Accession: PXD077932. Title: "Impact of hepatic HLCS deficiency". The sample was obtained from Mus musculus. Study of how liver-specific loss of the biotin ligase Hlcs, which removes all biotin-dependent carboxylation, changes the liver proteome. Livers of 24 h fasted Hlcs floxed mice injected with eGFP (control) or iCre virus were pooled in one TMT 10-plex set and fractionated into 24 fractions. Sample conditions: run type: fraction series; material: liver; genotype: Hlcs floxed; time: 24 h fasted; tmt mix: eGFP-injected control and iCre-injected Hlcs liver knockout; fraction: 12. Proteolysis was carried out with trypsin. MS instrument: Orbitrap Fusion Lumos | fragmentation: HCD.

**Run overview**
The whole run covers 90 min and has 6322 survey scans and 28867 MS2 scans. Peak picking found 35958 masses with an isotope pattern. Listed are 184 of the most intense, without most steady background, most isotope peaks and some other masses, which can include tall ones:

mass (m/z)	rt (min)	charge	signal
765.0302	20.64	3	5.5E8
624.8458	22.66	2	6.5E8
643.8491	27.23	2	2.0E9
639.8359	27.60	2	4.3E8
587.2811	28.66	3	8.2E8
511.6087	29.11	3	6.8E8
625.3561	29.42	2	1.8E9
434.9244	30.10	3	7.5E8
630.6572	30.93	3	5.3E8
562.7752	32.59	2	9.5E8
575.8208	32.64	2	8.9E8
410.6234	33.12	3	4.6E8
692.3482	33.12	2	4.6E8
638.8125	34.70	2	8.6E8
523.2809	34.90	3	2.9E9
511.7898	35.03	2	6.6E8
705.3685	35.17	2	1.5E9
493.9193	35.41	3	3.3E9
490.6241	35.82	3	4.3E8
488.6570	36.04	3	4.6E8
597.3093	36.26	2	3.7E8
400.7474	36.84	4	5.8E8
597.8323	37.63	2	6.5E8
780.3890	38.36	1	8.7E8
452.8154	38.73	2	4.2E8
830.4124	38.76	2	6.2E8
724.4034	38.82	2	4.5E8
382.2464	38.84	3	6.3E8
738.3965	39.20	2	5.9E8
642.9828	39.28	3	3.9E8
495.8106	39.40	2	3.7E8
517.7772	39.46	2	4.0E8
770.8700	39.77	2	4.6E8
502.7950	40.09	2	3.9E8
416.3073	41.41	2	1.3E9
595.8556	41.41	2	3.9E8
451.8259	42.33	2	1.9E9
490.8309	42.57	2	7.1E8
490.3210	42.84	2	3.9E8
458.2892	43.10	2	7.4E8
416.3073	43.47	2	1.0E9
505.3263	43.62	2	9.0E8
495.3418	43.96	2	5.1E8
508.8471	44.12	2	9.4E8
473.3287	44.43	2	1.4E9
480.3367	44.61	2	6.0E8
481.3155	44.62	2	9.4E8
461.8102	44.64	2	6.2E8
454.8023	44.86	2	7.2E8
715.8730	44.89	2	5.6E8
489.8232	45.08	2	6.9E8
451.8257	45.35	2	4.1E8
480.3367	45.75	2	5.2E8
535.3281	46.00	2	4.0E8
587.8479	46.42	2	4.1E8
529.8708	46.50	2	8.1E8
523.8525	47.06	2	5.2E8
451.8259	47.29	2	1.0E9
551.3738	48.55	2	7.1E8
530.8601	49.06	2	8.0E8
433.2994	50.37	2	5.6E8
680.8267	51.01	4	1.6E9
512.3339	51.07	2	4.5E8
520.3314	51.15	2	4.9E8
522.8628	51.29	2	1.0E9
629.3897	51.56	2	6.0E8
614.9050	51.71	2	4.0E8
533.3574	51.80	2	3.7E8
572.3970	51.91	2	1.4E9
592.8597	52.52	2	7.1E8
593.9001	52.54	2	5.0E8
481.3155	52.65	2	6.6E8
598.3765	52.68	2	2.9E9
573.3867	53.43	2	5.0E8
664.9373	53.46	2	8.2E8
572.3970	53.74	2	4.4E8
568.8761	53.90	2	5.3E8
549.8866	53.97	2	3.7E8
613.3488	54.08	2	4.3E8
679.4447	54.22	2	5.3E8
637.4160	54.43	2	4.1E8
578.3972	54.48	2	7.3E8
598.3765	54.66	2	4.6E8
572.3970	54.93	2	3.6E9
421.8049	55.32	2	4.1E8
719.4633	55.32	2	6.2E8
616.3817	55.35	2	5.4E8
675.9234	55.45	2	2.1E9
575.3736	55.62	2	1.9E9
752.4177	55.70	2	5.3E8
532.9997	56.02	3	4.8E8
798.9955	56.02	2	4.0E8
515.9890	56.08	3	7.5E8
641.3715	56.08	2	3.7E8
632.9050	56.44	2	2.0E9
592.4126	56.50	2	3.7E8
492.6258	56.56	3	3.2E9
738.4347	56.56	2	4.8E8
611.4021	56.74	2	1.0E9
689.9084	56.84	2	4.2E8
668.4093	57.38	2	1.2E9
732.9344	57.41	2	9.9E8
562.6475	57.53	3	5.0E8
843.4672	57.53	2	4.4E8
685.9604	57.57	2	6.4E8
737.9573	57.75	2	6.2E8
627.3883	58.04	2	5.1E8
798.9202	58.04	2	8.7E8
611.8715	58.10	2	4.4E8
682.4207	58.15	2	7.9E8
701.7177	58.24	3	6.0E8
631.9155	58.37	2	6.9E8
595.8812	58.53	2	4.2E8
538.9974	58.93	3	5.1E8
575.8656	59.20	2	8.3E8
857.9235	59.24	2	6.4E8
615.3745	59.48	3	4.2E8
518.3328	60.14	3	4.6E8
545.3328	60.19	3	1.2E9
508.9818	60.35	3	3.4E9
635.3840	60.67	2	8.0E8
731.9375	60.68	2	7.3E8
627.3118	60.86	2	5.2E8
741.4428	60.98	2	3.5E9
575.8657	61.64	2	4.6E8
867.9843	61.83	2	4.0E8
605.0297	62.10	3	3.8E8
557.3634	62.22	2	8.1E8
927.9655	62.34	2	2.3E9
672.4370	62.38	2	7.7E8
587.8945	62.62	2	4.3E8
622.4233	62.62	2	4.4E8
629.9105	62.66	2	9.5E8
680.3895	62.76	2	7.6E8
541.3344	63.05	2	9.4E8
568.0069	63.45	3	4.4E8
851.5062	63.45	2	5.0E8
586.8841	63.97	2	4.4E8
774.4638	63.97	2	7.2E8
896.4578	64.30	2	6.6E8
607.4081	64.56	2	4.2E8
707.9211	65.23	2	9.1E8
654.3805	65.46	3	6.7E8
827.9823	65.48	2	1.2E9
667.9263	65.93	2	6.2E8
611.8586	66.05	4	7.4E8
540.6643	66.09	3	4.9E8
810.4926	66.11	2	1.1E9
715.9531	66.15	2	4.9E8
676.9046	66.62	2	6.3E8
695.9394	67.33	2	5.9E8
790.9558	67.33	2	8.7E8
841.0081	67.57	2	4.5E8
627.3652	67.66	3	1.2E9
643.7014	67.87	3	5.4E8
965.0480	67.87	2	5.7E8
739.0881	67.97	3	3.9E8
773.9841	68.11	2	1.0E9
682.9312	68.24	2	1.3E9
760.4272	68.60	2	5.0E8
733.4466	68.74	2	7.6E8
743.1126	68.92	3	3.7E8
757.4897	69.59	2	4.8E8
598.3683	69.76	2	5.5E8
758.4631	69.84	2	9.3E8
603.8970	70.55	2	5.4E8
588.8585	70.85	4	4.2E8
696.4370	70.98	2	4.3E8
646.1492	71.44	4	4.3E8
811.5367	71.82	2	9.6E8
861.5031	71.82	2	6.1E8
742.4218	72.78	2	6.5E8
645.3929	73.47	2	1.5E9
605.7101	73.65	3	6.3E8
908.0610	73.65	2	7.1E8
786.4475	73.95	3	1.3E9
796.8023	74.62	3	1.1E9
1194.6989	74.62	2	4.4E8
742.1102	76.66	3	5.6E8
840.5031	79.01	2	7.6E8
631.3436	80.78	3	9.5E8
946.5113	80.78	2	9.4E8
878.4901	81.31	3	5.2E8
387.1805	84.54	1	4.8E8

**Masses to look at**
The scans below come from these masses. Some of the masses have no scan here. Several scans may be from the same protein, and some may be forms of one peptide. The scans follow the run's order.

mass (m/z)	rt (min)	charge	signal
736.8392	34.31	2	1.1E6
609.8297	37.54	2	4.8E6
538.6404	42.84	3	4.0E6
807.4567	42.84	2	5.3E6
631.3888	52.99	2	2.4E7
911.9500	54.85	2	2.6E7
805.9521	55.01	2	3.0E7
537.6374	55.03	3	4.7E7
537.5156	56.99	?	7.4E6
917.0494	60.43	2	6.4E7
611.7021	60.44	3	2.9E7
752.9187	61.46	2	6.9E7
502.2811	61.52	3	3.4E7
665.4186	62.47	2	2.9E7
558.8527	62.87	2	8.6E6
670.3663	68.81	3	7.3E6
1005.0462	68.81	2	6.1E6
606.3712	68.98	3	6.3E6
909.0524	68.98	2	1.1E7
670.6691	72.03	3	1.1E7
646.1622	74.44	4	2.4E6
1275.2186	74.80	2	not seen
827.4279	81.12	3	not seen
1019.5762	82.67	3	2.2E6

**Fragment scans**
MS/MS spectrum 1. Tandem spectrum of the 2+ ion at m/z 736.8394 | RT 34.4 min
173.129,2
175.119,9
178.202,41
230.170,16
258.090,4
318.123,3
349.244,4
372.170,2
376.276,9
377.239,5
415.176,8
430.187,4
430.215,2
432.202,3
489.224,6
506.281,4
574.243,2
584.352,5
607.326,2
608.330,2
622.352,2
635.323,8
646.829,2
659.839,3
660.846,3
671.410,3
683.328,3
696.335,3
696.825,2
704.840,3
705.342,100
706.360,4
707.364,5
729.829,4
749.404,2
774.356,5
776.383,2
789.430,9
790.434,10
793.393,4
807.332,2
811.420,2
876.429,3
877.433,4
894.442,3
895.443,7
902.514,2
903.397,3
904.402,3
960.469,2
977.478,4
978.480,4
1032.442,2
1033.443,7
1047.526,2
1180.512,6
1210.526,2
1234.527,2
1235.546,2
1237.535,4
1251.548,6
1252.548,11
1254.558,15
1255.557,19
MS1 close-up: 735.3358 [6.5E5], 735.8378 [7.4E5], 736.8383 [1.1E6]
Interpretation: (tmt)-FEEASTM(ox)PC(cam)R
Reliability: 0.90
From: Transducin beta-like protein 2 (Tbl2, Q9R099)
Assignments:
ion	m/z
y1+	175.119
y3+	432.202
b1+	377.239
b2+	506.281
b3+	635.323
b4+	706.360
b5+	793.393
b6+	894.442
y2-NH3+	318.123
y3-NH3+	415.176
y7-CH4SO+	774.356
y8-CH4SO+	903.397
y9-CH4SO+	1032.442
b6-H2O+	876.429
b7-CH4SO+	977.478
a1+	349.244
a3+	607.326
prec-CH4SO++	704.840
cleaved tag	230.170
y8-CH4SO+ isotope	904.402
b7-CH4SO+ isotope	978.480

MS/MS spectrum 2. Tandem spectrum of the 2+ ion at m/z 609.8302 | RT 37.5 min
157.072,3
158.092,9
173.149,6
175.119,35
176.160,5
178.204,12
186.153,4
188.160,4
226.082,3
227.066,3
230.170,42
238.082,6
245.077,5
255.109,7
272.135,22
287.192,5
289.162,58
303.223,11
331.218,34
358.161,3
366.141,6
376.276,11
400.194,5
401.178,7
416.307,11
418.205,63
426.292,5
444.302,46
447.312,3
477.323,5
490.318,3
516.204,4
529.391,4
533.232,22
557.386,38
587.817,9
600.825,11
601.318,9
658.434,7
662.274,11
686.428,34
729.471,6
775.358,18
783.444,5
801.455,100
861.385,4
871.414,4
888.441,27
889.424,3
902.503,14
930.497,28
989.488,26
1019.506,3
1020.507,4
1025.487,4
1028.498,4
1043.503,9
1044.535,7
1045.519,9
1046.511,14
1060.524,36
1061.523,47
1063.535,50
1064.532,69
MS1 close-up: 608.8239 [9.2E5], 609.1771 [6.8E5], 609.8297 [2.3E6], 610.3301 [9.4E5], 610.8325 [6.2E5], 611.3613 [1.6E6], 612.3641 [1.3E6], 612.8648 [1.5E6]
Interpretation: (tmt)-TILEDENR
Reliability: 0.99
From: Low-density lipoprotein receptor (Ldlr, P35951)
Assignments:
ion	m/z
y1+	175.119
y2+	289.162
y3+	418.205
y4+	533.232
y5+	662.274
y6+	775.358
y7+	888.441
b1+	331.218
b2+	444.302
b3+	557.386
b4+	686.428
b5+	801.455
b6+	930.497
b7+	1044.535
y1-NH3+	158.092
y2-NH3+	272.135
y3-H2O+	400.194
y3-NH3+	401.178
y4-NH3+	516.204
y7-NH3+	871.414
b2-H2O+	426.292
b5-H2O+	783.444
a1+	303.223
a2+	416.307
a3+	529.391
a4+	658.434
a6+	902.503
prec-H2O++	600.825
prec-NH3++	601.318
internal-ED-H2O	227.066
internal-ED	245.077
internal-LED	358.161
cleaved tag	230.170

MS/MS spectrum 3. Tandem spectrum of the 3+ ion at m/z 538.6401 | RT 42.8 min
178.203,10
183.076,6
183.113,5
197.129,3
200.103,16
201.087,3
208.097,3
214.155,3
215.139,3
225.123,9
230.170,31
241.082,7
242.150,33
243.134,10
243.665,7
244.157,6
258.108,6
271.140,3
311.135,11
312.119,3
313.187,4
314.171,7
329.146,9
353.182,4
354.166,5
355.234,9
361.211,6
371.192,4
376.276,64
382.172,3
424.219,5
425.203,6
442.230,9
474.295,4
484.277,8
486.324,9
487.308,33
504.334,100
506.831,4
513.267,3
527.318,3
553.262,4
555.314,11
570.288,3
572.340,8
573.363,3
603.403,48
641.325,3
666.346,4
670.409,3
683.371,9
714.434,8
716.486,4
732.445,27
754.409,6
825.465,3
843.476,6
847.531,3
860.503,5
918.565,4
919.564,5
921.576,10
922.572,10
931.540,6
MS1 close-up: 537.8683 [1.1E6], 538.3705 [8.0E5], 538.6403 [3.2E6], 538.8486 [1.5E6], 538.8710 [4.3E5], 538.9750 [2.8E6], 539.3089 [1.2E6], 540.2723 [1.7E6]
Interpretation: LQLEAQAQEVQK(tmt)
Reliability: 0.99
From: Small ribosomal subunit protein mS26 (Mrps26, Q80ZS3)
Assignments:
ion	m/z
y1+	376.276
y2+	504.334
y3+	603.403
y4+	732.445
y5+	860.503
y6+	931.540
b2+	242.150
b3+	355.234
b4+	484.277
b5+	555.314
b6+	683.371
b7+	754.409
y2-H2O+	486.324
y2-NH3+	487.308
y2-NH3++	244.157
y4-H2O+	714.434
y5-NH3+	843.476
b2-NH3+	225.123
b6-NH3+	666.346
a2+	214.155
a5+	527.318
internal-EA-H2O	183.076
internal-AQ	200.103
internal-EA	201.087
internal-LE-CO	215.139
internal-LE	243.134
internal-QE	258.108
internal-AQA	271.140
internal-EAQ-H2O	311.135
internal-LEA	314.171
internal-EAQ	329.146
internal-QLE-H2O	353.182
internal-QLE	371.192
internal-QLEA	442.230
cleaved tag	230.170

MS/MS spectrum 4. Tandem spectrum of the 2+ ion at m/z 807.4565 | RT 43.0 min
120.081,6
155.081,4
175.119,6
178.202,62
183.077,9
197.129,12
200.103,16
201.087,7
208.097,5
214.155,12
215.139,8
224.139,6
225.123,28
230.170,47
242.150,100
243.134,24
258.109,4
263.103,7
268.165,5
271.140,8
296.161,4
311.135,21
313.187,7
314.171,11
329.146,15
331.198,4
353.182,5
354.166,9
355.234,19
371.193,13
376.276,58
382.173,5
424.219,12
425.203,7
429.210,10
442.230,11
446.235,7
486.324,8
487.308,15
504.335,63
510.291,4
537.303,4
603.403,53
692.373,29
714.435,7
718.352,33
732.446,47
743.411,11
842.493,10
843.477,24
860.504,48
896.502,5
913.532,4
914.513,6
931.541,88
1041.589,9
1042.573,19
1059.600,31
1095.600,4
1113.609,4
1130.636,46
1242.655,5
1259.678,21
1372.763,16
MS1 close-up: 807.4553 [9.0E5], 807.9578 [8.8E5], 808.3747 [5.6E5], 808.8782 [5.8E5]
The same neutral mass as scan 3, in a different charge state and at about the same time. Shared peaks include scan 3's b2+, b3+, y1+, y2+, y3+, y4+, y5+ and y6+.
Interpretation: LQLEAQAQEVQK(tmt)
Reliability: 0.99
From: Small ribosomal subunit protein mS26 (Mrps26, Q80ZS3)
Assignments:
ion	m/z
y1+	376.276
y2+	504.335
y3+	603.403
y4+	732.446
y5+	860.504
y6+	931.541
y7+	1059.600
y8+	1130.636
y9+	1259.678
y10+	1372.763
b2+	242.150
b3+	355.234
y2-H2O+	486.324
y2-NH3+	487.308
y4-H2O+	714.435
y5-H2O+	842.493
y5-NH3+	843.477
y6-H2O+	913.532
y6-NH3+	914.513
y7-H2O+	1041.589
y7-NH3+	1042.573
y8-NH3+	1113.609
y9-NH3+	1242.655
b2-H2O+	224.139
b2-NH3+	225.123
b5-H2O+	537.303
a2+	214.155
internal-EA-H2O	183.077
internal-AQ	200.103
internal-EA	201.087
internal-LE-CO	215.139
internal-LE	243.134
internal-QE	258.109
internal-AQA	271.140
internal-LEA-H2O	296.161
internal-EAQ-H2O	311.135
internal-LEA	314.171
internal-EAQ	329.146
internal-QLE-H2O	353.182
internal-QLE	371.193
internal-QLEA	442.230
cleaved tag	230.170

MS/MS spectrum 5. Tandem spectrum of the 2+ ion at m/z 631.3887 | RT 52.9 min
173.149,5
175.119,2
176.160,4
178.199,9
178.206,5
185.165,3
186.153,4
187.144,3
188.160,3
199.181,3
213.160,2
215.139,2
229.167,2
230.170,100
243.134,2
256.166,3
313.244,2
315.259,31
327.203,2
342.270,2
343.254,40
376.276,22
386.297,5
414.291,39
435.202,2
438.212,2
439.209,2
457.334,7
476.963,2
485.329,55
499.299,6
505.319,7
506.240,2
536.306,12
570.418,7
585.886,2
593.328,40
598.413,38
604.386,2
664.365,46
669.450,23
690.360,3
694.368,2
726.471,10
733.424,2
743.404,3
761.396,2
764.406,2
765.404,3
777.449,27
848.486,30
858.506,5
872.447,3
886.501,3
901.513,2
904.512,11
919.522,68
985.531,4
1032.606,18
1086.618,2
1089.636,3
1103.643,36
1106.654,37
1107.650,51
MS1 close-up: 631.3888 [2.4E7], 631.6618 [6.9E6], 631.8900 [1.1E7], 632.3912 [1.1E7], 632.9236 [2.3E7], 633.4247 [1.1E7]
Interpretation: (tmt)-IAALAGC(cam)K(tmt)
Reliability: 0.99
From: Liver carboxylesterase 1 (Ces1, Q8VCC2)
Assignments:
ion	m/z
y1+	376.276
y2+	536.306
y3+	593.328
y4+	664.365
y5+	777.449
y6+	848.486
y7+	919.522
b1+	343.254
b2+	414.291
b3+	485.329
b4+	598.413
b5+	669.450
b6+	726.471
b7+	886.501
a1+	315.259
a2+	386.297
a3+	457.334
a4+	570.418
a7+	858.506
internal-AAL	256.166
internal-AALA	327.203
cleaved tag	230.170

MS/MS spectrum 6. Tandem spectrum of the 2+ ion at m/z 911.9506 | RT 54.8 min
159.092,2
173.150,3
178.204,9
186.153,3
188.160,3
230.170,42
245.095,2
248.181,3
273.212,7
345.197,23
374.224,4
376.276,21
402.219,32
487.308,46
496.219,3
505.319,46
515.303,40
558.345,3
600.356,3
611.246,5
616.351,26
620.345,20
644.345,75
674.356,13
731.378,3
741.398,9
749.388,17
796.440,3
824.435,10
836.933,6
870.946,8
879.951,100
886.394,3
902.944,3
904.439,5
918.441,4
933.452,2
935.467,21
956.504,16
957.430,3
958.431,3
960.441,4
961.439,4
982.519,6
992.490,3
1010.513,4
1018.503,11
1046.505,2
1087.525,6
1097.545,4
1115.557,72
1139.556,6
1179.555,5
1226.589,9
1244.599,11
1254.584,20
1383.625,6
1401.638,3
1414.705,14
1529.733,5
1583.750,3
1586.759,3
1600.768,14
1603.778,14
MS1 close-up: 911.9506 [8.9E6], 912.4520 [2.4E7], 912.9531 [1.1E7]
Interpretation: (tmt)-DGIEPM(ox)WEDEK(tmt)
Reliability: 0.99
From: Eukaryotic translation initiation factor 4E (Eif4e, P63073)
Assignments:
ion	m/z
y1+	376.276
y2+	505.319
y3+	620.345
y4+	749.388
y5+	935.467
y7+	1179.555
b1+	345.197
b2+	402.219
b3+	515.303
b4+	644.345
b5+	741.398
y4-H2O+	731.378
y5-NH3+	918.441
y6-CH4SO+	1018.503
y7-CH4SO+	1115.557
y8-CH4SO+	1244.599
y10-CH4SO+	1414.705
b6-CH4SO+	824.435
b7-CH4SO+	1010.513
b8-CH4SO+	1139.556
b9-CH4SO+	1254.584
b10-CH4SO+	1383.625
a2+	374.224
a3+	487.308
a4+	616.351
prec-CH4SO++	879.951
prec-H2O++	902.944
internal-PM(ox)	245.095
imm W	159.092
cleaved tag	230.170

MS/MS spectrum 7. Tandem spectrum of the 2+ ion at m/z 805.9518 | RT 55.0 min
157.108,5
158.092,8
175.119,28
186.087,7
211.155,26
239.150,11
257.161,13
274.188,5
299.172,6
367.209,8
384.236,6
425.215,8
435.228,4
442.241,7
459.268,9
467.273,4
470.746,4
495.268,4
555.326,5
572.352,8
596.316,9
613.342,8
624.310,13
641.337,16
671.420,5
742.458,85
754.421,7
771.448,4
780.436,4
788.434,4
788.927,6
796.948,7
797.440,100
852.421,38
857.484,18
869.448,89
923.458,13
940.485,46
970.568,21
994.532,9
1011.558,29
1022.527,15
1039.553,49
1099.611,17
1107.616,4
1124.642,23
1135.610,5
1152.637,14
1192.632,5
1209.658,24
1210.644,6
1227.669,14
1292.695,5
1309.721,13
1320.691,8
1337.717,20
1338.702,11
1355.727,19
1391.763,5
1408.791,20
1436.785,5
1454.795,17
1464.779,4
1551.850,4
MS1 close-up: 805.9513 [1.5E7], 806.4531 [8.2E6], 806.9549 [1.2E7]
Interpretation: RVQQEIDAVIGQVR
Reliability: 0.99
From: Cytochrome P450 2D10 (Cyp2d10, P24456)
Assignments:
ion	m/z
y1+	175.119
y2+	274.188
y4+	459.268
y5+	572.352
y6+	671.420
y7+	742.458
y8+	857.484
y9+	970.568
y10+	1099.611
y11+	1227.669
y12+	1355.727
y13+	1454.795
b3+	384.236
b5+	641.337
b6+	754.421
b7+	869.448
b7++	435.228
b8+	940.485
b8++	470.746
b9+	1039.553
b10+	1152.637
b11+	1209.658
b12+	1337.717
b13+	1436.785
y1-H2O+	157.108
y1-NH3+	158.092
y2-NH3+	257.161
y4-NH3+	442.241
y5-NH3+	555.326
y11-NH3+	1210.644
y12-NH3+	1338.702
b2-NH3+	239.150
b3-NH3+	367.209
b4-NH3+	495.268
b5-NH3+	624.310
b7-NH3+	852.421
b8-NH3+	923.458
b9-NH3+	1022.527
b10-NH3+	1135.610
b11-NH3+	1192.632
b12-NH3+	1320.691
a5+	613.342
a9+	1011.558
a10+	1124.642
a12+	1309.721
a13+	1408.791
prec-H2O++	796.948
prec-NH3++	797.440
internal-GQ	186.087
internal-IGQ	299.172

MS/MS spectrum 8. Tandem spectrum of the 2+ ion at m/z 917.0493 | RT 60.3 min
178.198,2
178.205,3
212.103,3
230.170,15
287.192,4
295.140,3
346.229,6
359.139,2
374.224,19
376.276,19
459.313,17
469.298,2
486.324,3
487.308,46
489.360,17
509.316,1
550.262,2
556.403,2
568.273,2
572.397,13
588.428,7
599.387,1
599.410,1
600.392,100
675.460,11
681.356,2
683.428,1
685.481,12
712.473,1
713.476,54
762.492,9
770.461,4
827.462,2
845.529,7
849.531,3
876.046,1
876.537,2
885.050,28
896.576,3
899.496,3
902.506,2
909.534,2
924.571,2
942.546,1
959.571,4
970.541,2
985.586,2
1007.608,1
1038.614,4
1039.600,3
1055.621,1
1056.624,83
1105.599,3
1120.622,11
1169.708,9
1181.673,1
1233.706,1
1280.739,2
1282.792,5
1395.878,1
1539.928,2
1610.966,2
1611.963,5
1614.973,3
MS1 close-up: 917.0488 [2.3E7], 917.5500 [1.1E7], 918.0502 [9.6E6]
Interpretation: (tmt)-GSILIPNM(ox)SSVLK(tmt)
Reliability: 0.99
From: Cytochrome P450 2D10 (Cyp2d10, P24456)
Assignments:
ion	m/z
y1+	376.276
y2+	489.360
y3+	588.428
y4+	675.460
y5+	762.492
y6+	909.534
y8+	1120.622
y9+	1233.706
b1+	287.192
b2+	374.224
b3+	487.308
b4+	600.392
b5+	713.476
b7+	924.571
y6-CH4SO+	845.529
y7-CH4SO+	959.571
y8-CH4SO+	1056.624
y9-CH4SO+	1169.708
y10-CH4SO+	1282.792
y11-CH4SO+	1395.878
b3-H2O+	469.298
b8-CH4SO+	1007.608
b10-CH4SO+	1181.673
b11-CH4SO+	1280.739
a2+	346.229
a3+	459.313
a4+	572.397
a5+	685.481
a7+	896.576
prec-CH4SO++	885.050
internal-PN	212.103
internal-PNM(ox)	359.139
cleaved tag	230.170

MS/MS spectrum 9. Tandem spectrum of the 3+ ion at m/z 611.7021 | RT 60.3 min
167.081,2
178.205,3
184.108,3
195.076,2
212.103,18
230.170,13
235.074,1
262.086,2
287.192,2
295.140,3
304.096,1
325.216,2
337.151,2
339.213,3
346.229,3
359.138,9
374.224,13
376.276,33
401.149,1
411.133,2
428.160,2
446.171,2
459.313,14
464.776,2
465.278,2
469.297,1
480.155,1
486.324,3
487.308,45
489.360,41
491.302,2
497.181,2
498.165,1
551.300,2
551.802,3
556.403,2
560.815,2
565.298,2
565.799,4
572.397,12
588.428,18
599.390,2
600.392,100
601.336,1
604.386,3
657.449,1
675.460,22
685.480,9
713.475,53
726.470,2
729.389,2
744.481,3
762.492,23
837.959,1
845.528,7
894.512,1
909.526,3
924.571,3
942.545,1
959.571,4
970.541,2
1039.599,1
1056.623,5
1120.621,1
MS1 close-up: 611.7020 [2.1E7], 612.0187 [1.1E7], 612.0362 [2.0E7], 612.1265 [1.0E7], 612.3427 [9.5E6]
Same neutral mass as scan 8, in a different charge state and at about the same time. Shared peaks include that scan's b7+, y1+, y2+, y3+, y4+, y5+, y6+ and y8+.
Interpretation: (tmt)-GSILIPNM(ox)SSVLK(tmt)
Reliability: 0.99
From: Cytochrome P450 2D10 (Cyp2d10, P24456)
Assignments:
ion	m/z
y1+	376.276
y2+	489.360
y3+	588.428
y4+	675.460
y5+	762.492
y6+	909.526
y8+	1120.621
y8++	560.815
b1+	287.192
b2+	374.224
b3+	487.308
b4+	600.392
b5+	713.475
b7+	924.571
y4-H2O+	657.449
y5-H2O+	744.481
y6-CH4SO+	845.528
y7-CH4SO+	959.571
y8-CH4SO+	1056.623
b3-H2O+	469.297
a2+	346.229
a3+	459.313
a4+	572.397
a5+	685.480
internal-PN-CO	184.108
internal-PN	212.103
internal-M(ox)S	235.074
internal-NM(ox)	262.086
internal-PNM(ox)	359.138
internal-PNM(ox)S	446.171
cleaved tag	230.170

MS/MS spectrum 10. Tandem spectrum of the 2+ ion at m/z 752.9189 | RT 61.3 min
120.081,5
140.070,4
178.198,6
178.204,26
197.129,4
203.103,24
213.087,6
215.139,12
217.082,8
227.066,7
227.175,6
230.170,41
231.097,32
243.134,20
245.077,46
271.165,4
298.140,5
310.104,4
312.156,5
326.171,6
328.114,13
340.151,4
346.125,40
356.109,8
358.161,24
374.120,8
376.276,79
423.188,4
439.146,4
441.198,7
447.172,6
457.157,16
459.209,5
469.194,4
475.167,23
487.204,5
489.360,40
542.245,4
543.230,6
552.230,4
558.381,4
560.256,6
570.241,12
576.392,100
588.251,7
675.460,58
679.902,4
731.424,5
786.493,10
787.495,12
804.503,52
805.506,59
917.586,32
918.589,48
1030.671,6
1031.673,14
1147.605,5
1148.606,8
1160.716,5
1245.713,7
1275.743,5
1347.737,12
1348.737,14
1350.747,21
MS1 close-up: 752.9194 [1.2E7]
Interpretation: TEDELLEVSLK(tmt)
Reliability: 0.99
From: Liver carboxylesterase 1 (Ces1, Q8VCC2)
Assignments:
ion	m/z
y1+	376.276
y2+	489.360
y3+	576.392
y4+	675.460
y5+	804.503
y6+	917.586
y7+	1030.671
b2+	231.097
b3+	346.125
b4+	475.167
b5+	588.251
y3-H2O+	558.381
y5-H2O+	786.493
b2-H2O+	213.087
b3-H2O+	328.114
b4-H2O+	457.157
b5-H2O+	570.241
a2+	203.103
a4+	447.172
a5+	560.256
internal-EL-CO	215.139
internal-ED-CO	217.082
internal-ED-H2O	227.066
internal-LL	227.175
internal-EL	243.134
internal-ED	245.077
internal-DEL-H2O	340.151
internal-EDE-H2O	356.109
internal-DEL	358.161
internal-EDE	374.120
internal-EDEL	487.204
cleaved tag	230.170

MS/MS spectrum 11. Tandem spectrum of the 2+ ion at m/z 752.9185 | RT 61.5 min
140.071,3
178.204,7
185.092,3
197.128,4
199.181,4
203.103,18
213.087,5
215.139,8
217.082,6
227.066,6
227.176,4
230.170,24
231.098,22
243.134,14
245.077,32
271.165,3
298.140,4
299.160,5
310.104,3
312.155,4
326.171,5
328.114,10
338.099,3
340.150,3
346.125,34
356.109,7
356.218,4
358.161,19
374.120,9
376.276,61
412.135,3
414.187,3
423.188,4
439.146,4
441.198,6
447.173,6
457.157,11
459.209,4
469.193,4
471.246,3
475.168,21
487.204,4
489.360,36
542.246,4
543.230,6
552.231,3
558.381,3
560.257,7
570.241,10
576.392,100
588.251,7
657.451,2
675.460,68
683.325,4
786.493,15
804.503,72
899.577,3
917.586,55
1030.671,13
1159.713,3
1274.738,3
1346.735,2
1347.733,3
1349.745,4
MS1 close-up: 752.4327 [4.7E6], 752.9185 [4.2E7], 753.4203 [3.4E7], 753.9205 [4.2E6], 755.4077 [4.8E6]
The same precursor as scan 10 and at about the same time. Shared peaks include scan 10's b5+, y1+, y2+, y3+, y4+, y5+, y6+ and y7+.
Interpretation: TEDELLEVSLK(tmt)
Reliability: 0.99
From: Liver carboxylesterase 1 (Ces1, Q8VCC2)
Assignments:
ion	m/z
y1+	376.276
y2+	489.360
y3+	576.392
y4+	675.460
y5+	804.503
y6+	917.586
y7+	1030.671
y8+	1159.713
y9+	1274.738
b2+	231.098
b3+	346.125
b4+	475.168
b5+	588.251
y3-H2O+	558.381
y4-H2O+	657.451
y5-H2O+	786.493
y6-H2O+	899.577
b2-H2O+	213.087
b3-H2O+	328.114
b4-H2O+	457.157
b5-H2O+	570.241
b6-H2O+	683.325
a2+	203.103
a4+	447.173
a5+	560.257
internal-LL-CO	199.181
internal-EL-CO	215.139
internal-ED-CO	217.082
internal-ED-H2O	227.066
internal-LL	227.176
internal-EL	243.134
internal-ED	245.077
internal-DEL-H2O	340.150
internal-EDE-H2O	356.109
internal-ELL	356.218
internal-DEL	358.161
internal-EDE	374.120
internal-DELL	471.246
internal-EDEL	487.204
cleaved tag	230.170

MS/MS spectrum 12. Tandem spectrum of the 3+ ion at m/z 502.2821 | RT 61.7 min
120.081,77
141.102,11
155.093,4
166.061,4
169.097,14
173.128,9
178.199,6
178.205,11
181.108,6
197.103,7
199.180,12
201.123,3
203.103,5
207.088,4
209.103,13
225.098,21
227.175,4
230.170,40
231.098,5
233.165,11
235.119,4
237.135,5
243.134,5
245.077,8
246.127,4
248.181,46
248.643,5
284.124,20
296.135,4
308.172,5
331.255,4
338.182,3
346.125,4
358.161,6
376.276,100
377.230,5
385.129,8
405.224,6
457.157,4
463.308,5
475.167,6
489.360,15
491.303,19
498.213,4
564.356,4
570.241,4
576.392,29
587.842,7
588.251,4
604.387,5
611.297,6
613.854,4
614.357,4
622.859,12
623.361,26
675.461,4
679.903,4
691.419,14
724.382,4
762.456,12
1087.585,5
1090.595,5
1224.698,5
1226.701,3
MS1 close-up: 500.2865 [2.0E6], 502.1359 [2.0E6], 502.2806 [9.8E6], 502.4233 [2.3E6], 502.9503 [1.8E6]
The same neutral mass as scan 10, at another charge and at about the same time. The peaks in common include scan 10's b2+, b3+, b4+, b5+, y1+, y2+, y3+ and y4+.
Interpretation: TEDELLEVSLK(tmt)
Reliability: 0.99
From: Liver carboxylesterase 1 (Ces1, Q8VCC2)
Assignments:
ion	m/z
y1+	376.276
y2+	489.360
y3+	576.392
y4+	675.461
b2+	231.098
b3+	346.125
b4+	475.167
b5+	588.251
b4-H2O+	457.157
b5-H2O+	570.241
a2+	203.103
internal-DEL	358.161
cleaved tag	230.170

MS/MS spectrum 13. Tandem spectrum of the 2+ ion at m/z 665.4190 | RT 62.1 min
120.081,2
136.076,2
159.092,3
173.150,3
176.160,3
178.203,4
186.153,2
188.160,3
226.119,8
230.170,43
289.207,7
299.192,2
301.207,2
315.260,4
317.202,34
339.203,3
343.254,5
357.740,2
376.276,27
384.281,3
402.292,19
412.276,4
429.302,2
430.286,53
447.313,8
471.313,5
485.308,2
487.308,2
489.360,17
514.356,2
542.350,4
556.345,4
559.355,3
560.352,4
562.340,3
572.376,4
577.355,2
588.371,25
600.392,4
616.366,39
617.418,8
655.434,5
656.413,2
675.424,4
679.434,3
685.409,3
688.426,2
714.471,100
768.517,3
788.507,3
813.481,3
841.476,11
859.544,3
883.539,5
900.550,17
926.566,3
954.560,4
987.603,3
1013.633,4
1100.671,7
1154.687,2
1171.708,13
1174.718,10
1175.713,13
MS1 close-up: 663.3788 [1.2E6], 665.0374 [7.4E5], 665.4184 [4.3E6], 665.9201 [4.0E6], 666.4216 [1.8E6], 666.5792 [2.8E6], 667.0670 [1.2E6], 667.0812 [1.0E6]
Interpretation: (tmt)-SLWPQIK(tmt)
Reliability: 0.99
From: Delta-1-pyrroline-5-carboxylate dehydrogenase, mitochondrial (Aldh4a1, Q8CHT0)
Assignments:
ion	m/z
y1+	376.276
y2+	489.360
y3+	617.418
y4+	714.471
y4++	357.740
y5+	900.550
y6+	1013.633
b1+	317.202
b2+	430.286
b3+	616.366
b5+	841.476
b6+	954.560
y3-NH3+	600.392
b2-H2O+	412.276
a1+	289.207
a2+	402.292
a3+	588.371
a5+	813.481
a6+	926.566
prec-H2O++	656.413
internal-PQ	226.119
internal-PQI	339.203
imm W	159.092
cleaved tag	230.170

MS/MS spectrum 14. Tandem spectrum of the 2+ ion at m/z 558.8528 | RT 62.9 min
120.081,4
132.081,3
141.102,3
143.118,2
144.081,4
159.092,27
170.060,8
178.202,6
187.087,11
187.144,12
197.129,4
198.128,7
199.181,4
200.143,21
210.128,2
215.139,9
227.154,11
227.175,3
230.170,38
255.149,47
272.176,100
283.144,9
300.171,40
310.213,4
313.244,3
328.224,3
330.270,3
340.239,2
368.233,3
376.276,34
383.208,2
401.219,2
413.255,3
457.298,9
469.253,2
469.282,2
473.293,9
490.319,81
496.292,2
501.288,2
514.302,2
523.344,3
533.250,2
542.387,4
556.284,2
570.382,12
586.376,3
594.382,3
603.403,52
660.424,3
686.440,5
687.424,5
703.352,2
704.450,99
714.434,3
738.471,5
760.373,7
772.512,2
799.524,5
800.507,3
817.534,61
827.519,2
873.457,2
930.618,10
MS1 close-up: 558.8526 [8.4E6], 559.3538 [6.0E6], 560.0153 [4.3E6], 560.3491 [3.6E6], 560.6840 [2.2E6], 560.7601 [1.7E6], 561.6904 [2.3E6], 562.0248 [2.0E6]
Interpretation: WLITLNK(tmt)
Reliability: 0.99
From: Eukaryotic translation initiation factor 4E (Eif4e, P63073)
Assignments:
ion	m/z
y1+	376.276
y2+	490.319
y3+	603.403
y4+	704.450
y5+	817.534
y6+	930.618
b2+	300.171
b3+	413.255
b4+	514.302
y2-NH3+	473.293
y3-NH3+	586.376
y4-H2O+	686.440
y4-NH3+	687.424
y5-H2O+	799.524
y5-NH3+	800.507
y6-NH3++	457.298
b4-H2O+	496.292
a2+	272.176
internal-IT-CO	187.144
internal-IT-H2O	197.129
internal-LI-CO	199.181
internal-IT	215.139
internal-LI	227.175
internal-LIT-H2O	310.213
internal-LIT	328.224
imm W	159.092
cleaved tag	230.170

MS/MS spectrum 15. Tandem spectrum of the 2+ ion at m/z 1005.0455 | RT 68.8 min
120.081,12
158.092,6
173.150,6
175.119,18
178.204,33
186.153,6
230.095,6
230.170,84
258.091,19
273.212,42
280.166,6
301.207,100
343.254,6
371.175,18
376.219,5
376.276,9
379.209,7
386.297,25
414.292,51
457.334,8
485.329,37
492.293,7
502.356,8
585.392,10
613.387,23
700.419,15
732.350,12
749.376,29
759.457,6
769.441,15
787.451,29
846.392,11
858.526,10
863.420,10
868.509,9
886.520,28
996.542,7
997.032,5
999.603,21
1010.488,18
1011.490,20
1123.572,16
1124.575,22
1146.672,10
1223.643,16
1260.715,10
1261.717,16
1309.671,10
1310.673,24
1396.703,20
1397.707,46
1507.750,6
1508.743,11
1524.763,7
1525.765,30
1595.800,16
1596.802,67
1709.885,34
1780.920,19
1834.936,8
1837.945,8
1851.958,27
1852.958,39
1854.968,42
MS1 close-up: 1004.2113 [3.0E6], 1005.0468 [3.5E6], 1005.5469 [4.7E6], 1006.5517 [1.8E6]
Interpretation: (tmt)-AIAQSSVIFNPC(cam)LFGR
Reliability: 0.99
From: Liver carboxylesterase 1 (Ces1, Q8VCC2)
Assignments:
ion	m/z
y1+	175.119
y3+	379.209
y4+	492.293
y6+	749.376
y7+	863.420
y8+	1010.488
y9+	1123.572
y11+	1309.671
y12+	1396.703
y13+	1524.763
y14+	1595.800
b1+	301.207
b2+	414.292
b3+	485.329
b4+	613.387
b5+	700.419
b6+	787.451
b7+	886.520
b8+	999.603
b9+	1146.672
b10+	1260.715
y1-NH3+	158.092
y6-NH3+	732.350
y7-NH3+	846.392
b6-H2O+	769.441
b7-H2O+	868.509
a1+	273.212
a2+	386.297
a3+	457.334
a4+	585.392
a6+	759.457
a7+	858.526
internal-PC(cam)-CO	230.095
internal-PC(cam)	258.091
internal-PC(cam)L	371.175
imm F	120.081
cleaved tag	230.170
y8+ isotope	1011.490
y9+ isotope	1124.575

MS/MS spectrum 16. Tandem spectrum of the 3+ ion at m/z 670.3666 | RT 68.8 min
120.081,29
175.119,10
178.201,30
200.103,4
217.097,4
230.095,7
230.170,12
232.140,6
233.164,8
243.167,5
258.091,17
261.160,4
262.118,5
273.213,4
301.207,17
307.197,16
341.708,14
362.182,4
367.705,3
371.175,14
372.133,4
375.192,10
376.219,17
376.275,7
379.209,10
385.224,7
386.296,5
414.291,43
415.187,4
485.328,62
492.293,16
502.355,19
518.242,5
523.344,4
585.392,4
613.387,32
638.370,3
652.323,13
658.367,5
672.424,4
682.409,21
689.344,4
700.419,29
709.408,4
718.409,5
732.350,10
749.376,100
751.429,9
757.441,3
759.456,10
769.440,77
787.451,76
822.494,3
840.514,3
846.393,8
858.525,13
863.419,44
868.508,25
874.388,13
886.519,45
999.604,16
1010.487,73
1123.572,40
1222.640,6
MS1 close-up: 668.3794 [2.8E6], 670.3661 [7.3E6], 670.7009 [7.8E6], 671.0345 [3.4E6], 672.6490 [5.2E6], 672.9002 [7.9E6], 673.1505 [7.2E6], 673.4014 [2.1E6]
Same neutral mass as scan 15, in a different charge state and at about the same time. The peaks in common include that scan's b8+, y1+, y3+, y4+, y6+, y7+, y8+ and y9+.
Interpretation: (tmt)-AIAQSSVIFNPC(cam)LFGR
Reliability: 0.99
From: Liver carboxylesterase 1 (Ces1, Q8VCC2)
Assignments:
ion	m/z
y1+	175.119
y2+	232.140
y3+	379.209
y4+	492.293
y5+	652.323
y6+	749.376
y6++	375.192
y7+	863.419
y8+	1010.487
y9+	1123.572
y10+	1222.640
b1+	301.207
b2+	414.291
b3+	485.328
b4+	613.387
b5+	700.419
b6+	787.451
b7+	886.519
b8+	999.604
y3-NH3+	362.182
y6-NH3+	732.350
y7-NH3+	846.393
b5-H2O+	682.409
b6-H2O+	769.440
b7-H2O+	868.508
a1+	273.213
a2+	386.296
a4+	585.392
a5+	672.424
a6+	759.456
a7+	858.525
internal-AQ	200.103
internal-PC(cam)-CO	230.095
internal-IF-CO	233.164
internal-PC(cam)	258.091
internal-IF	261.160
internal-FN	262.118
internal-PC(cam)L	371.175
internal-NPC(cam)	372.133
internal-PC(cam)LF	518.242
imm F	120.081
cleaved tag	230.170

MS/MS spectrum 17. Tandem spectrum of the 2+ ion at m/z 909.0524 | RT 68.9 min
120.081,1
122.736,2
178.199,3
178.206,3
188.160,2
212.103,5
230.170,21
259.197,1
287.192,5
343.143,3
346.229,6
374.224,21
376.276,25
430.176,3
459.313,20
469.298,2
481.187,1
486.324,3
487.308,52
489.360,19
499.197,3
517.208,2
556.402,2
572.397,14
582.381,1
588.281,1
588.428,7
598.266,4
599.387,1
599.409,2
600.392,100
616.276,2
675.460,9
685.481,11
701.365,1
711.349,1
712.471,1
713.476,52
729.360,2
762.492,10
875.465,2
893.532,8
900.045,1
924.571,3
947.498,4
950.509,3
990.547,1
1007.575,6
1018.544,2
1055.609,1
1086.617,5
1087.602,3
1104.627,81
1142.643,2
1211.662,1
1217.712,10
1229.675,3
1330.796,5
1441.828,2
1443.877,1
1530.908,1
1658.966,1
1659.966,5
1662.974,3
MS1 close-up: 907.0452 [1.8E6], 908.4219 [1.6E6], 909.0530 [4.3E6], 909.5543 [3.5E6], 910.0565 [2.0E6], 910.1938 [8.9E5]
Against scan 8, this peptide measures about 15.99 Da lighter. Shared peaks include that scan's b4+, b5+, b7+, y1+, y2+, y3+, y4+ and y5+. Shifted by that mass: scan 8's y6+ to 893.532, y8+ to 1104.627, y9+ to 1217.712.
Interpretation: (tmt)-GSILIPNMSSVLK(tmt)
Reliability: 0.99
From: Cytochrome P450 2D10 (Cyp2d10, P24456)
Assignments:
ion	m/z
y1+	376.276
y2+	489.360
y3+	588.428
y4+	675.460
y5+	762.492
y6+	893.532
y7+	1007.575
y8+	1104.627
y9+	1217.712
y10+	1330.796
y11+	1443.877
y12+	1530.908
b1+	287.192
b2+	374.224
b3+	487.308
b4+	600.392
b5+	713.476
b7+	924.571
b8+	1055.609
b9+	1142.643
b10+	1229.675
b12+	1441.828
y7-NH3+	990.547
y8-H2O+	1086.617
y8-NH3+	1087.602
b3-H2O+	469.298
b4-H2O+	582.381
b10-H2O+	1211.662
a1+	259.197
a2+	346.229
a3+	459.313
a4+	572.397
a5+	685.481
prec-H2O++	900.045
internal-PN	212.103
internal-PNM	343.143
internal-PNMS	430.176
internal-PNMSS	517.208
internal-PNMSSV	616.276
cleaved tag	230.170

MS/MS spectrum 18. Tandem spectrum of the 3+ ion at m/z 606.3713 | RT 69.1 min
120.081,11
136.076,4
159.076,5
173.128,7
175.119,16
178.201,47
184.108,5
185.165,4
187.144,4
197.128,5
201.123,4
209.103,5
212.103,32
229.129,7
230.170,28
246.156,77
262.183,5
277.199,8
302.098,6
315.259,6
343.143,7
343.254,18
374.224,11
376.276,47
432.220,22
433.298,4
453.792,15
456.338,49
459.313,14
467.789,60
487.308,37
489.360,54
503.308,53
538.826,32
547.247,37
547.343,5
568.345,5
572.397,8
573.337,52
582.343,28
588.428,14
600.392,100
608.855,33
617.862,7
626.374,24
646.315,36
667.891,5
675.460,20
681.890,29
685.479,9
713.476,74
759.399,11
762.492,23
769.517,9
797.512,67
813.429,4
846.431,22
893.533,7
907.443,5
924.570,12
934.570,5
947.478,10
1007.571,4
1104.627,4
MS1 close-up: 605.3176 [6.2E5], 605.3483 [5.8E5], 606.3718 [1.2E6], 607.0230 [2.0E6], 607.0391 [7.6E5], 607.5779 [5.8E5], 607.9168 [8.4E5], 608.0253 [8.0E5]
Same neutral mass as scan 17, in a different charge state and at about the same time. Shared peaks include that scan's y1+, y2+, y3+, y4+, y5+, y6+, y7+ and y8+.
Interpretation: (tmt)-GSILIPNMSSVLK(tmt)
Reliability: 0.99
From: Cytochrome P450 2D10 (Cyp2d10, P24456)
Assignments:
ion	m/z
y1+	376.276
y2+	489.360
y3+	588.428
y4+	675.460
y5+	762.492
y6+	893.533
y7+	1007.571
y8+	1104.627
b2+	374.224
b3+	487.308
b4+	600.392
b5+	713.476
b7+	924.570
a3+	459.313
a4+	572.397
a5+	685.479
internal-PNM	343.143
cleaved tag	230.170
Likely co-fragmented peptide: (tmt)-LIPPFHAASAQLTSLVDADAR/4 at m/z 606.34, with y1+ 175.119, y2+ 246.156, y4+ 432.220, b2+ 456.338, y5+ 547.247, y6+ 646.315, y7+ 759.399, b5+ 797.512, y8+ 846.431, b6+ 934.570, y9+ 947.478

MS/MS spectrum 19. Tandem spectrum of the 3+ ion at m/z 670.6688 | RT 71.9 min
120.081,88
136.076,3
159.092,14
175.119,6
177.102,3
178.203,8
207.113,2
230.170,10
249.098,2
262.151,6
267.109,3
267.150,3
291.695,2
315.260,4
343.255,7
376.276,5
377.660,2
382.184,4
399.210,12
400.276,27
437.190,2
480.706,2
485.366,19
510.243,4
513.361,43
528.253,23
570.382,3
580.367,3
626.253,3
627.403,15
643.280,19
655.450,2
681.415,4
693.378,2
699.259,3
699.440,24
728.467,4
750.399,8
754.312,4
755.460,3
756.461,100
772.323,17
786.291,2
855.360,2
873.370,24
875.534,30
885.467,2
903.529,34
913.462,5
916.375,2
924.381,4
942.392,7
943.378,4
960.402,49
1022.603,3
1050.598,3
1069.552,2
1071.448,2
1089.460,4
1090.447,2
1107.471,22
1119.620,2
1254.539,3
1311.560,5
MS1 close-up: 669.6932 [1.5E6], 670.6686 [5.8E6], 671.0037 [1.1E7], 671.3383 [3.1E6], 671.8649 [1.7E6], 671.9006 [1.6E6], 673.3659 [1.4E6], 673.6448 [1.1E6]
Interpretation: (tmt)-LGIWGFFSTEDEHSR
Reliability: 0.99
From: Liver carboxylesterase 1 (Ces1, Q8VCC2)
Assignments:
ion	m/z
y1+	175.119
y2+	262.151
y3+	399.210
y4+	528.253
y5+	643.280
y6+	772.323
y7+	873.370
y7++	437.190
y8+	960.402
y8++	480.706
y9+	1107.471
y10+	1254.539
y11+	1311.560
b1+	343.255
b2+	400.276
b3+	513.361
b4+	699.440
b5+	756.461
b6+	903.529
b7+	1050.598
y3-NH3+	382.184
y4-H2O+	510.243
y5-NH3+	626.253
y6-H2O+	754.312
y6-H2O++	377.660
y7-H2O+	855.360
y8-H2O+	942.392
y8-NH3+	943.378
y9-H2O+	1089.460
y9-NH3+	1090.447
b8-H2O+	1119.620
a1+	315.260
a3+	485.366
a5+	728.467
a6+	875.534
a7+	1022.603
internal-EH-H2O	249.098
internal-EH	267.109
imm F	120.081
imm W	159.092
cleaved tag	230.170

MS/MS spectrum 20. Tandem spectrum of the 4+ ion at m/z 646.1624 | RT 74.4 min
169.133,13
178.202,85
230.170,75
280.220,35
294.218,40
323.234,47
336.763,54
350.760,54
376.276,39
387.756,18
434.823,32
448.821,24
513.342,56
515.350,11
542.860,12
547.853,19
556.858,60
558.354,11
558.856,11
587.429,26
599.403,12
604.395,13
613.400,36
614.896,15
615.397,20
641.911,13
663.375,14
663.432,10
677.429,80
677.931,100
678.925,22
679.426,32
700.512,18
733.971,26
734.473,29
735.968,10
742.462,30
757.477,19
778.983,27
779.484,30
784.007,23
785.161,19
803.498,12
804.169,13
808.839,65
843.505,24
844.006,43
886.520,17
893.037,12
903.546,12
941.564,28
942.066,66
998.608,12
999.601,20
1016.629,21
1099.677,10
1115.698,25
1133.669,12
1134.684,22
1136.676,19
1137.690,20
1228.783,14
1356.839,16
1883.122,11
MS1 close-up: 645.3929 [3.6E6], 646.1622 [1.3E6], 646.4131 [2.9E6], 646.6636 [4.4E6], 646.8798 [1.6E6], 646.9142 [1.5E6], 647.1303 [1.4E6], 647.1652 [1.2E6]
Interpretation: (tmt)-K(tmt)LPVESIQIVLEELRK(tmt)
Reliability: 0.99
From: Vacuolar protein-sorting-associated protein 25 (Vps25, Q9CQ80)
Assignments:
ion	m/z
y1+	376.276
y3++	323.234
y4++	387.756
y5+	903.546
y6+	1016.629
y7+	1115.698
y7++	558.354
y8+	1228.783
y8++	614.896
y9+	1356.839
y9++	678.925
y11++	778.983
y12++	843.505
y13++	893.037
y14++	941.564
b1+	587.429
b1++	294.218
b2+	700.512
b2++	350.760
b4++	448.821
b5++	513.342
b6++	556.858
b7++	613.400
b8++	677.429
b9++	733.971
y2-NH3+	515.350
y4-NH3+	757.477
y5-NH3+	886.520
y6-NH3+	999.601
b6-H2O++	547.853
b7-H2O++	604.395
prec-NH3++++	641.911
cleaved tag	230.170
y7++ isotope	558.856
y8++ isotope	615.397
b8++ isotope	677.931
y9++ isotope	679.426
b9++ isotope	734.473
y11++ isotope	779.484
y12++ isotope	844.006

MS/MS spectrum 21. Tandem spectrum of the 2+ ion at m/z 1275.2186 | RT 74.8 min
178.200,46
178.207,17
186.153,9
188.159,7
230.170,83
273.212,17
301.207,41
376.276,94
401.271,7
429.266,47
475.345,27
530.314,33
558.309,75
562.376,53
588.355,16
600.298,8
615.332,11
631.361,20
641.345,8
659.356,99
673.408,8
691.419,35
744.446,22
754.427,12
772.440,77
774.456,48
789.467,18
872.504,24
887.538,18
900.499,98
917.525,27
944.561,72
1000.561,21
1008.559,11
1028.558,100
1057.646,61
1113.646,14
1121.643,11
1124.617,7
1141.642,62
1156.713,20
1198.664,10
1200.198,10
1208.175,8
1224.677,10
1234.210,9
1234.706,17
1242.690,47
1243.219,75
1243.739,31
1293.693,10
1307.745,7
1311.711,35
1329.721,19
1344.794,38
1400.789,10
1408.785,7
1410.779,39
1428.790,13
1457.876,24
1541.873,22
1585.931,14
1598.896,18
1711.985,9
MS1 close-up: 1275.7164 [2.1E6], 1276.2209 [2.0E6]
Interpretation: (tmt)-AQETLQQLTSVLGLM(ox)ESVK(tmt)
Reliability: 0.99
From: Perilipin-3 (Plin3, Q9DBG5)
Assignments:
ion	m/z
y1+	376.276
y2+	475.345
y3+	562.376
y4+	691.419
y7+	1008.559
y8+	1121.643
y10+	1307.745
y11+	1408.785
b1+	301.207
b2+	429.266
b3+	558.309
b4+	659.356
b5+	772.440
b6+	900.499
b7+	1028.558
b8+	1141.642
b9+	1242.690
b10+	1329.721
b11+	1428.790
b12+	1541.873
b13+	1598.896
b14+	1711.985
y4-H2O+	673.408
y5-CH4SO+	774.456
y6-CH4SO+	887.538
y7-CH4SO+	944.561
y8-CH4SO+	1057.646
y9-CH4SO+	1156.713
y10-CH4SO+	1243.739
y11-CH4SO+	1344.794
y12-CH4SO+	1457.876
y13-CH4SO+	1585.931
b4-H2O+	641.345
b5-H2O+	754.427
b8-NH3+	1124.617
b9-H2O+	1224.677
b10-H2O+	1311.711
b11-H2O+	1410.779
a1+	273.212
a2+	401.271
a3+	530.314
a4+	631.361
a5+	744.446
a6+	872.504
a7+	1000.561
a8+	1113.646
a11+	1400.789
prec-CH4SO++	1243.219
cleaved tag	230.170

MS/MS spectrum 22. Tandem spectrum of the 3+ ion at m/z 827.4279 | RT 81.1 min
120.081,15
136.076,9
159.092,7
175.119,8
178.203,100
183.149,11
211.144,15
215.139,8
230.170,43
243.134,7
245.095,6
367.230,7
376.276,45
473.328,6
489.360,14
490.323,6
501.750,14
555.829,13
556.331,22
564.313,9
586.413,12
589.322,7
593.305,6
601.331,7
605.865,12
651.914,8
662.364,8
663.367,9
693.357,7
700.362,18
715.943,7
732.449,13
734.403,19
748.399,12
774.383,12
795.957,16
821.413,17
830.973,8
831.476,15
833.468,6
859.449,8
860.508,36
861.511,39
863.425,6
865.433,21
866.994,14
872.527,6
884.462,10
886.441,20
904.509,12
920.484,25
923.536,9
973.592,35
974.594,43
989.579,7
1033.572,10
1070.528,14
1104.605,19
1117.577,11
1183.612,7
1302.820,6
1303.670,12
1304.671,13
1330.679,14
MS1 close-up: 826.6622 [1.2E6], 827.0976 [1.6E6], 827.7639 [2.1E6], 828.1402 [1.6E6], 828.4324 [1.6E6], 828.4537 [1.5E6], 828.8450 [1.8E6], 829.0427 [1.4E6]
Interpretation: (tmt)-HEFGWIIPM(ox)FLDFPLSER via the M+1 peak
Reliability: 0.80
From: Liver carboxylesterase 1 (Ces1, Q8VCC2), if the peptide is right
Assignments:
ion	m/z
y1+	175.119
y5+	601.331
y6+	748.399
y7+	863.425
b1+	367.230
b4+	700.362
b5+	886.441
y11-CH4SO+	1303.670
prec-NH3+++	821.413
imm F	120.081
imm W	159.092
cleaved tag	230.170
y11-CH4SO+ isotope	1304.671

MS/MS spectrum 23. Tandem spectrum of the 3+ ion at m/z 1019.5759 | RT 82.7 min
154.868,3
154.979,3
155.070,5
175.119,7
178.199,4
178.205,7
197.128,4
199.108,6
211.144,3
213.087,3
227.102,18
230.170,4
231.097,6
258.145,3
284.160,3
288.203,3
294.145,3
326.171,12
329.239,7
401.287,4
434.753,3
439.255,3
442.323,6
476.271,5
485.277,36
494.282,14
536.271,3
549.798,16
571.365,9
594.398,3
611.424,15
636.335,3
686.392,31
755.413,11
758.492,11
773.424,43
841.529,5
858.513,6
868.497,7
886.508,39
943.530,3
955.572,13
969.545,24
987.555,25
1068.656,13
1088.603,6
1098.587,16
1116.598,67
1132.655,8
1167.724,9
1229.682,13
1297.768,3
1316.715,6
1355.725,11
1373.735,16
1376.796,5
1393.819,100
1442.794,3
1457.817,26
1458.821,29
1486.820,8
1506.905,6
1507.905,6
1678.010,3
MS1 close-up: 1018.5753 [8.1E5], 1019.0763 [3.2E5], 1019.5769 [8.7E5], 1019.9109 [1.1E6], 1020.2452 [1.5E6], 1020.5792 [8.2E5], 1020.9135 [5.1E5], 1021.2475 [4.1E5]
Interpretation: (tmt)-VLEDSLTEISGLIPEVLNM(ox)FPILLR
Reliability: 0.99
From: Cytochrome P450 2D10 (Cyp2d10, P24456)
Assignments:
ion	m/z
y1+	175.119
y2+	288.203
y3+	401.287
y5+	611.424
y6+	758.492
y9+	1132.655
y12+	1457.817
b1+	329.239
b2+	442.323
b3+	571.365
b4+	686.392
b5+	773.424
b6+	886.508
b7+	987.555
b8+	1116.598
b9+	1229.682
b10+	1316.715
b11+	1373.735
b12+	1486.820
y5-NH3+	594.398
y7-CH4SO+	841.529
y8-CH4SO+	955.572
y9-CH4SO+	1068.656
y10-CH4SO+	1167.724
y12-CH4SO+	1393.819
y13-CH4SO+	1506.905
b5-H2O+	755.413
b6-H2O+	868.497
b7-H2O+	969.545
b8-H2O+	1098.587
b11-H2O+	1355.725
a6+	858.513
a8+	1088.603
a12+	1458.821
internal-PE-CO	199.108
internal-IP	211.144
internal-TE-H2O	213.087
internal-PE	227.102
internal-TE	231.097
internal-ISG	258.145
internal-PEV	326.171
internal-IPEV	439.255
cleaved tag	230.170
y13-CH4SO+ isotope	1507.905

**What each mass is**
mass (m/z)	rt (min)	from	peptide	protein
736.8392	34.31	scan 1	(tmt)-FEEASTM(ox)PC(cam)R	Tbl2
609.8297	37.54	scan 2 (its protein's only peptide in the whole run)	(tmt)-TILEDENR	Ldlr (rests on one peptide)
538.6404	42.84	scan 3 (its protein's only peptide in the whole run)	LQLEAQAQEVQK(tmt)	Mrps26 (rests on one peptide)
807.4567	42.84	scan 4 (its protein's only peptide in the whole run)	LQLEAQAQEVQK(tmt)	Mrps26 (rests on one peptide)
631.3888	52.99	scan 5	(tmt)-IAALAGC(cam)K(tmt)	Ces1
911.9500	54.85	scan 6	(tmt)-DGIEPM(ox)WEDEK(tmt)	Eif4e
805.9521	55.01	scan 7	RVQQEIDAVIGQVR	Cyp2d10
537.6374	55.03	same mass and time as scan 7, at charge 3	RVQQEIDAVIGQVR	Cyp2d10
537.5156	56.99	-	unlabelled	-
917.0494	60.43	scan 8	(tmt)-GSILIPNM(ox)SSVLK(tmt)	Cyp2d10
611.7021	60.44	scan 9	(tmt)-GSILIPNM(ox)SSVLK(tmt)	Cyp2d10
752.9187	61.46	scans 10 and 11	TEDELLEVSLK(tmt)	Ces1
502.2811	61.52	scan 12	TEDELLEVSLK(tmt)	Ces1
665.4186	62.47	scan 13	(tmt)-SLWPQIK(tmt)	Aldh4a1
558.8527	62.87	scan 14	WLITLNK(tmt)	Eif4e
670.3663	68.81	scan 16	(tmt)-AIAQSSVIFNPC(cam)LFGR	Ces1
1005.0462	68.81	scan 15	(tmt)-AIAQSSVIFNPC(cam)LFGR	Ces1
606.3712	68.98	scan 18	(tmt)-GSILIPNMSSVLK(tmt)	Cyp2d10
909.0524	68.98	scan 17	(tmt)-GSILIPNMSSVLK(tmt)	Cyp2d10
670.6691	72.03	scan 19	(tmt)-LGIWGFFSTEDEHSR	Ces1
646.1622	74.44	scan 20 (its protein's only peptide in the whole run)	(tmt)-K(tmt)LPVESIQIVLEELRK(tmt)	Vps25 (rests on one peptide)
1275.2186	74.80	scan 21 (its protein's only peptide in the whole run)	(tmt)-AQETLQQLTSVLGLM(ox)ESVK(tmt)	Plin3 (rests on one peptide)
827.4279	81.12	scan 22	(tmt)-HEFGWIIPM(ox)FLDFPLSER via the M+1 peak (uncertain)	Ces1, if the peptide is right
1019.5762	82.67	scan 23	(tmt)-VLEDSLTEISGLIPEVLNM(ox)FPILLR	Cyp2d10

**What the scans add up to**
- Scans 5, 10, 11, 12, 15, 16 and 19: 4 peptides of Liver carboxylesterase 1 (Ces1, Q8VCC2). These scans cover residues 172-186, 243-258, 267-274 and 289-299 of its 565 residues. Scan 22 may belong here too.
- Scans 6 and 14: 2 peptides of Eukaryotic translation initiation factor 4E (Eif4e, P63073). These scans cover residues 96-106 and 113-119 of its 217 residues.
- Scans 7, 8, 9, 17, 18 and 23: 3 peptides of Cytochrome P450 2D10 (Cyp2d10, P24456). These scans cover residues 211-235, 333-346 and 395-407 of its 504 residues.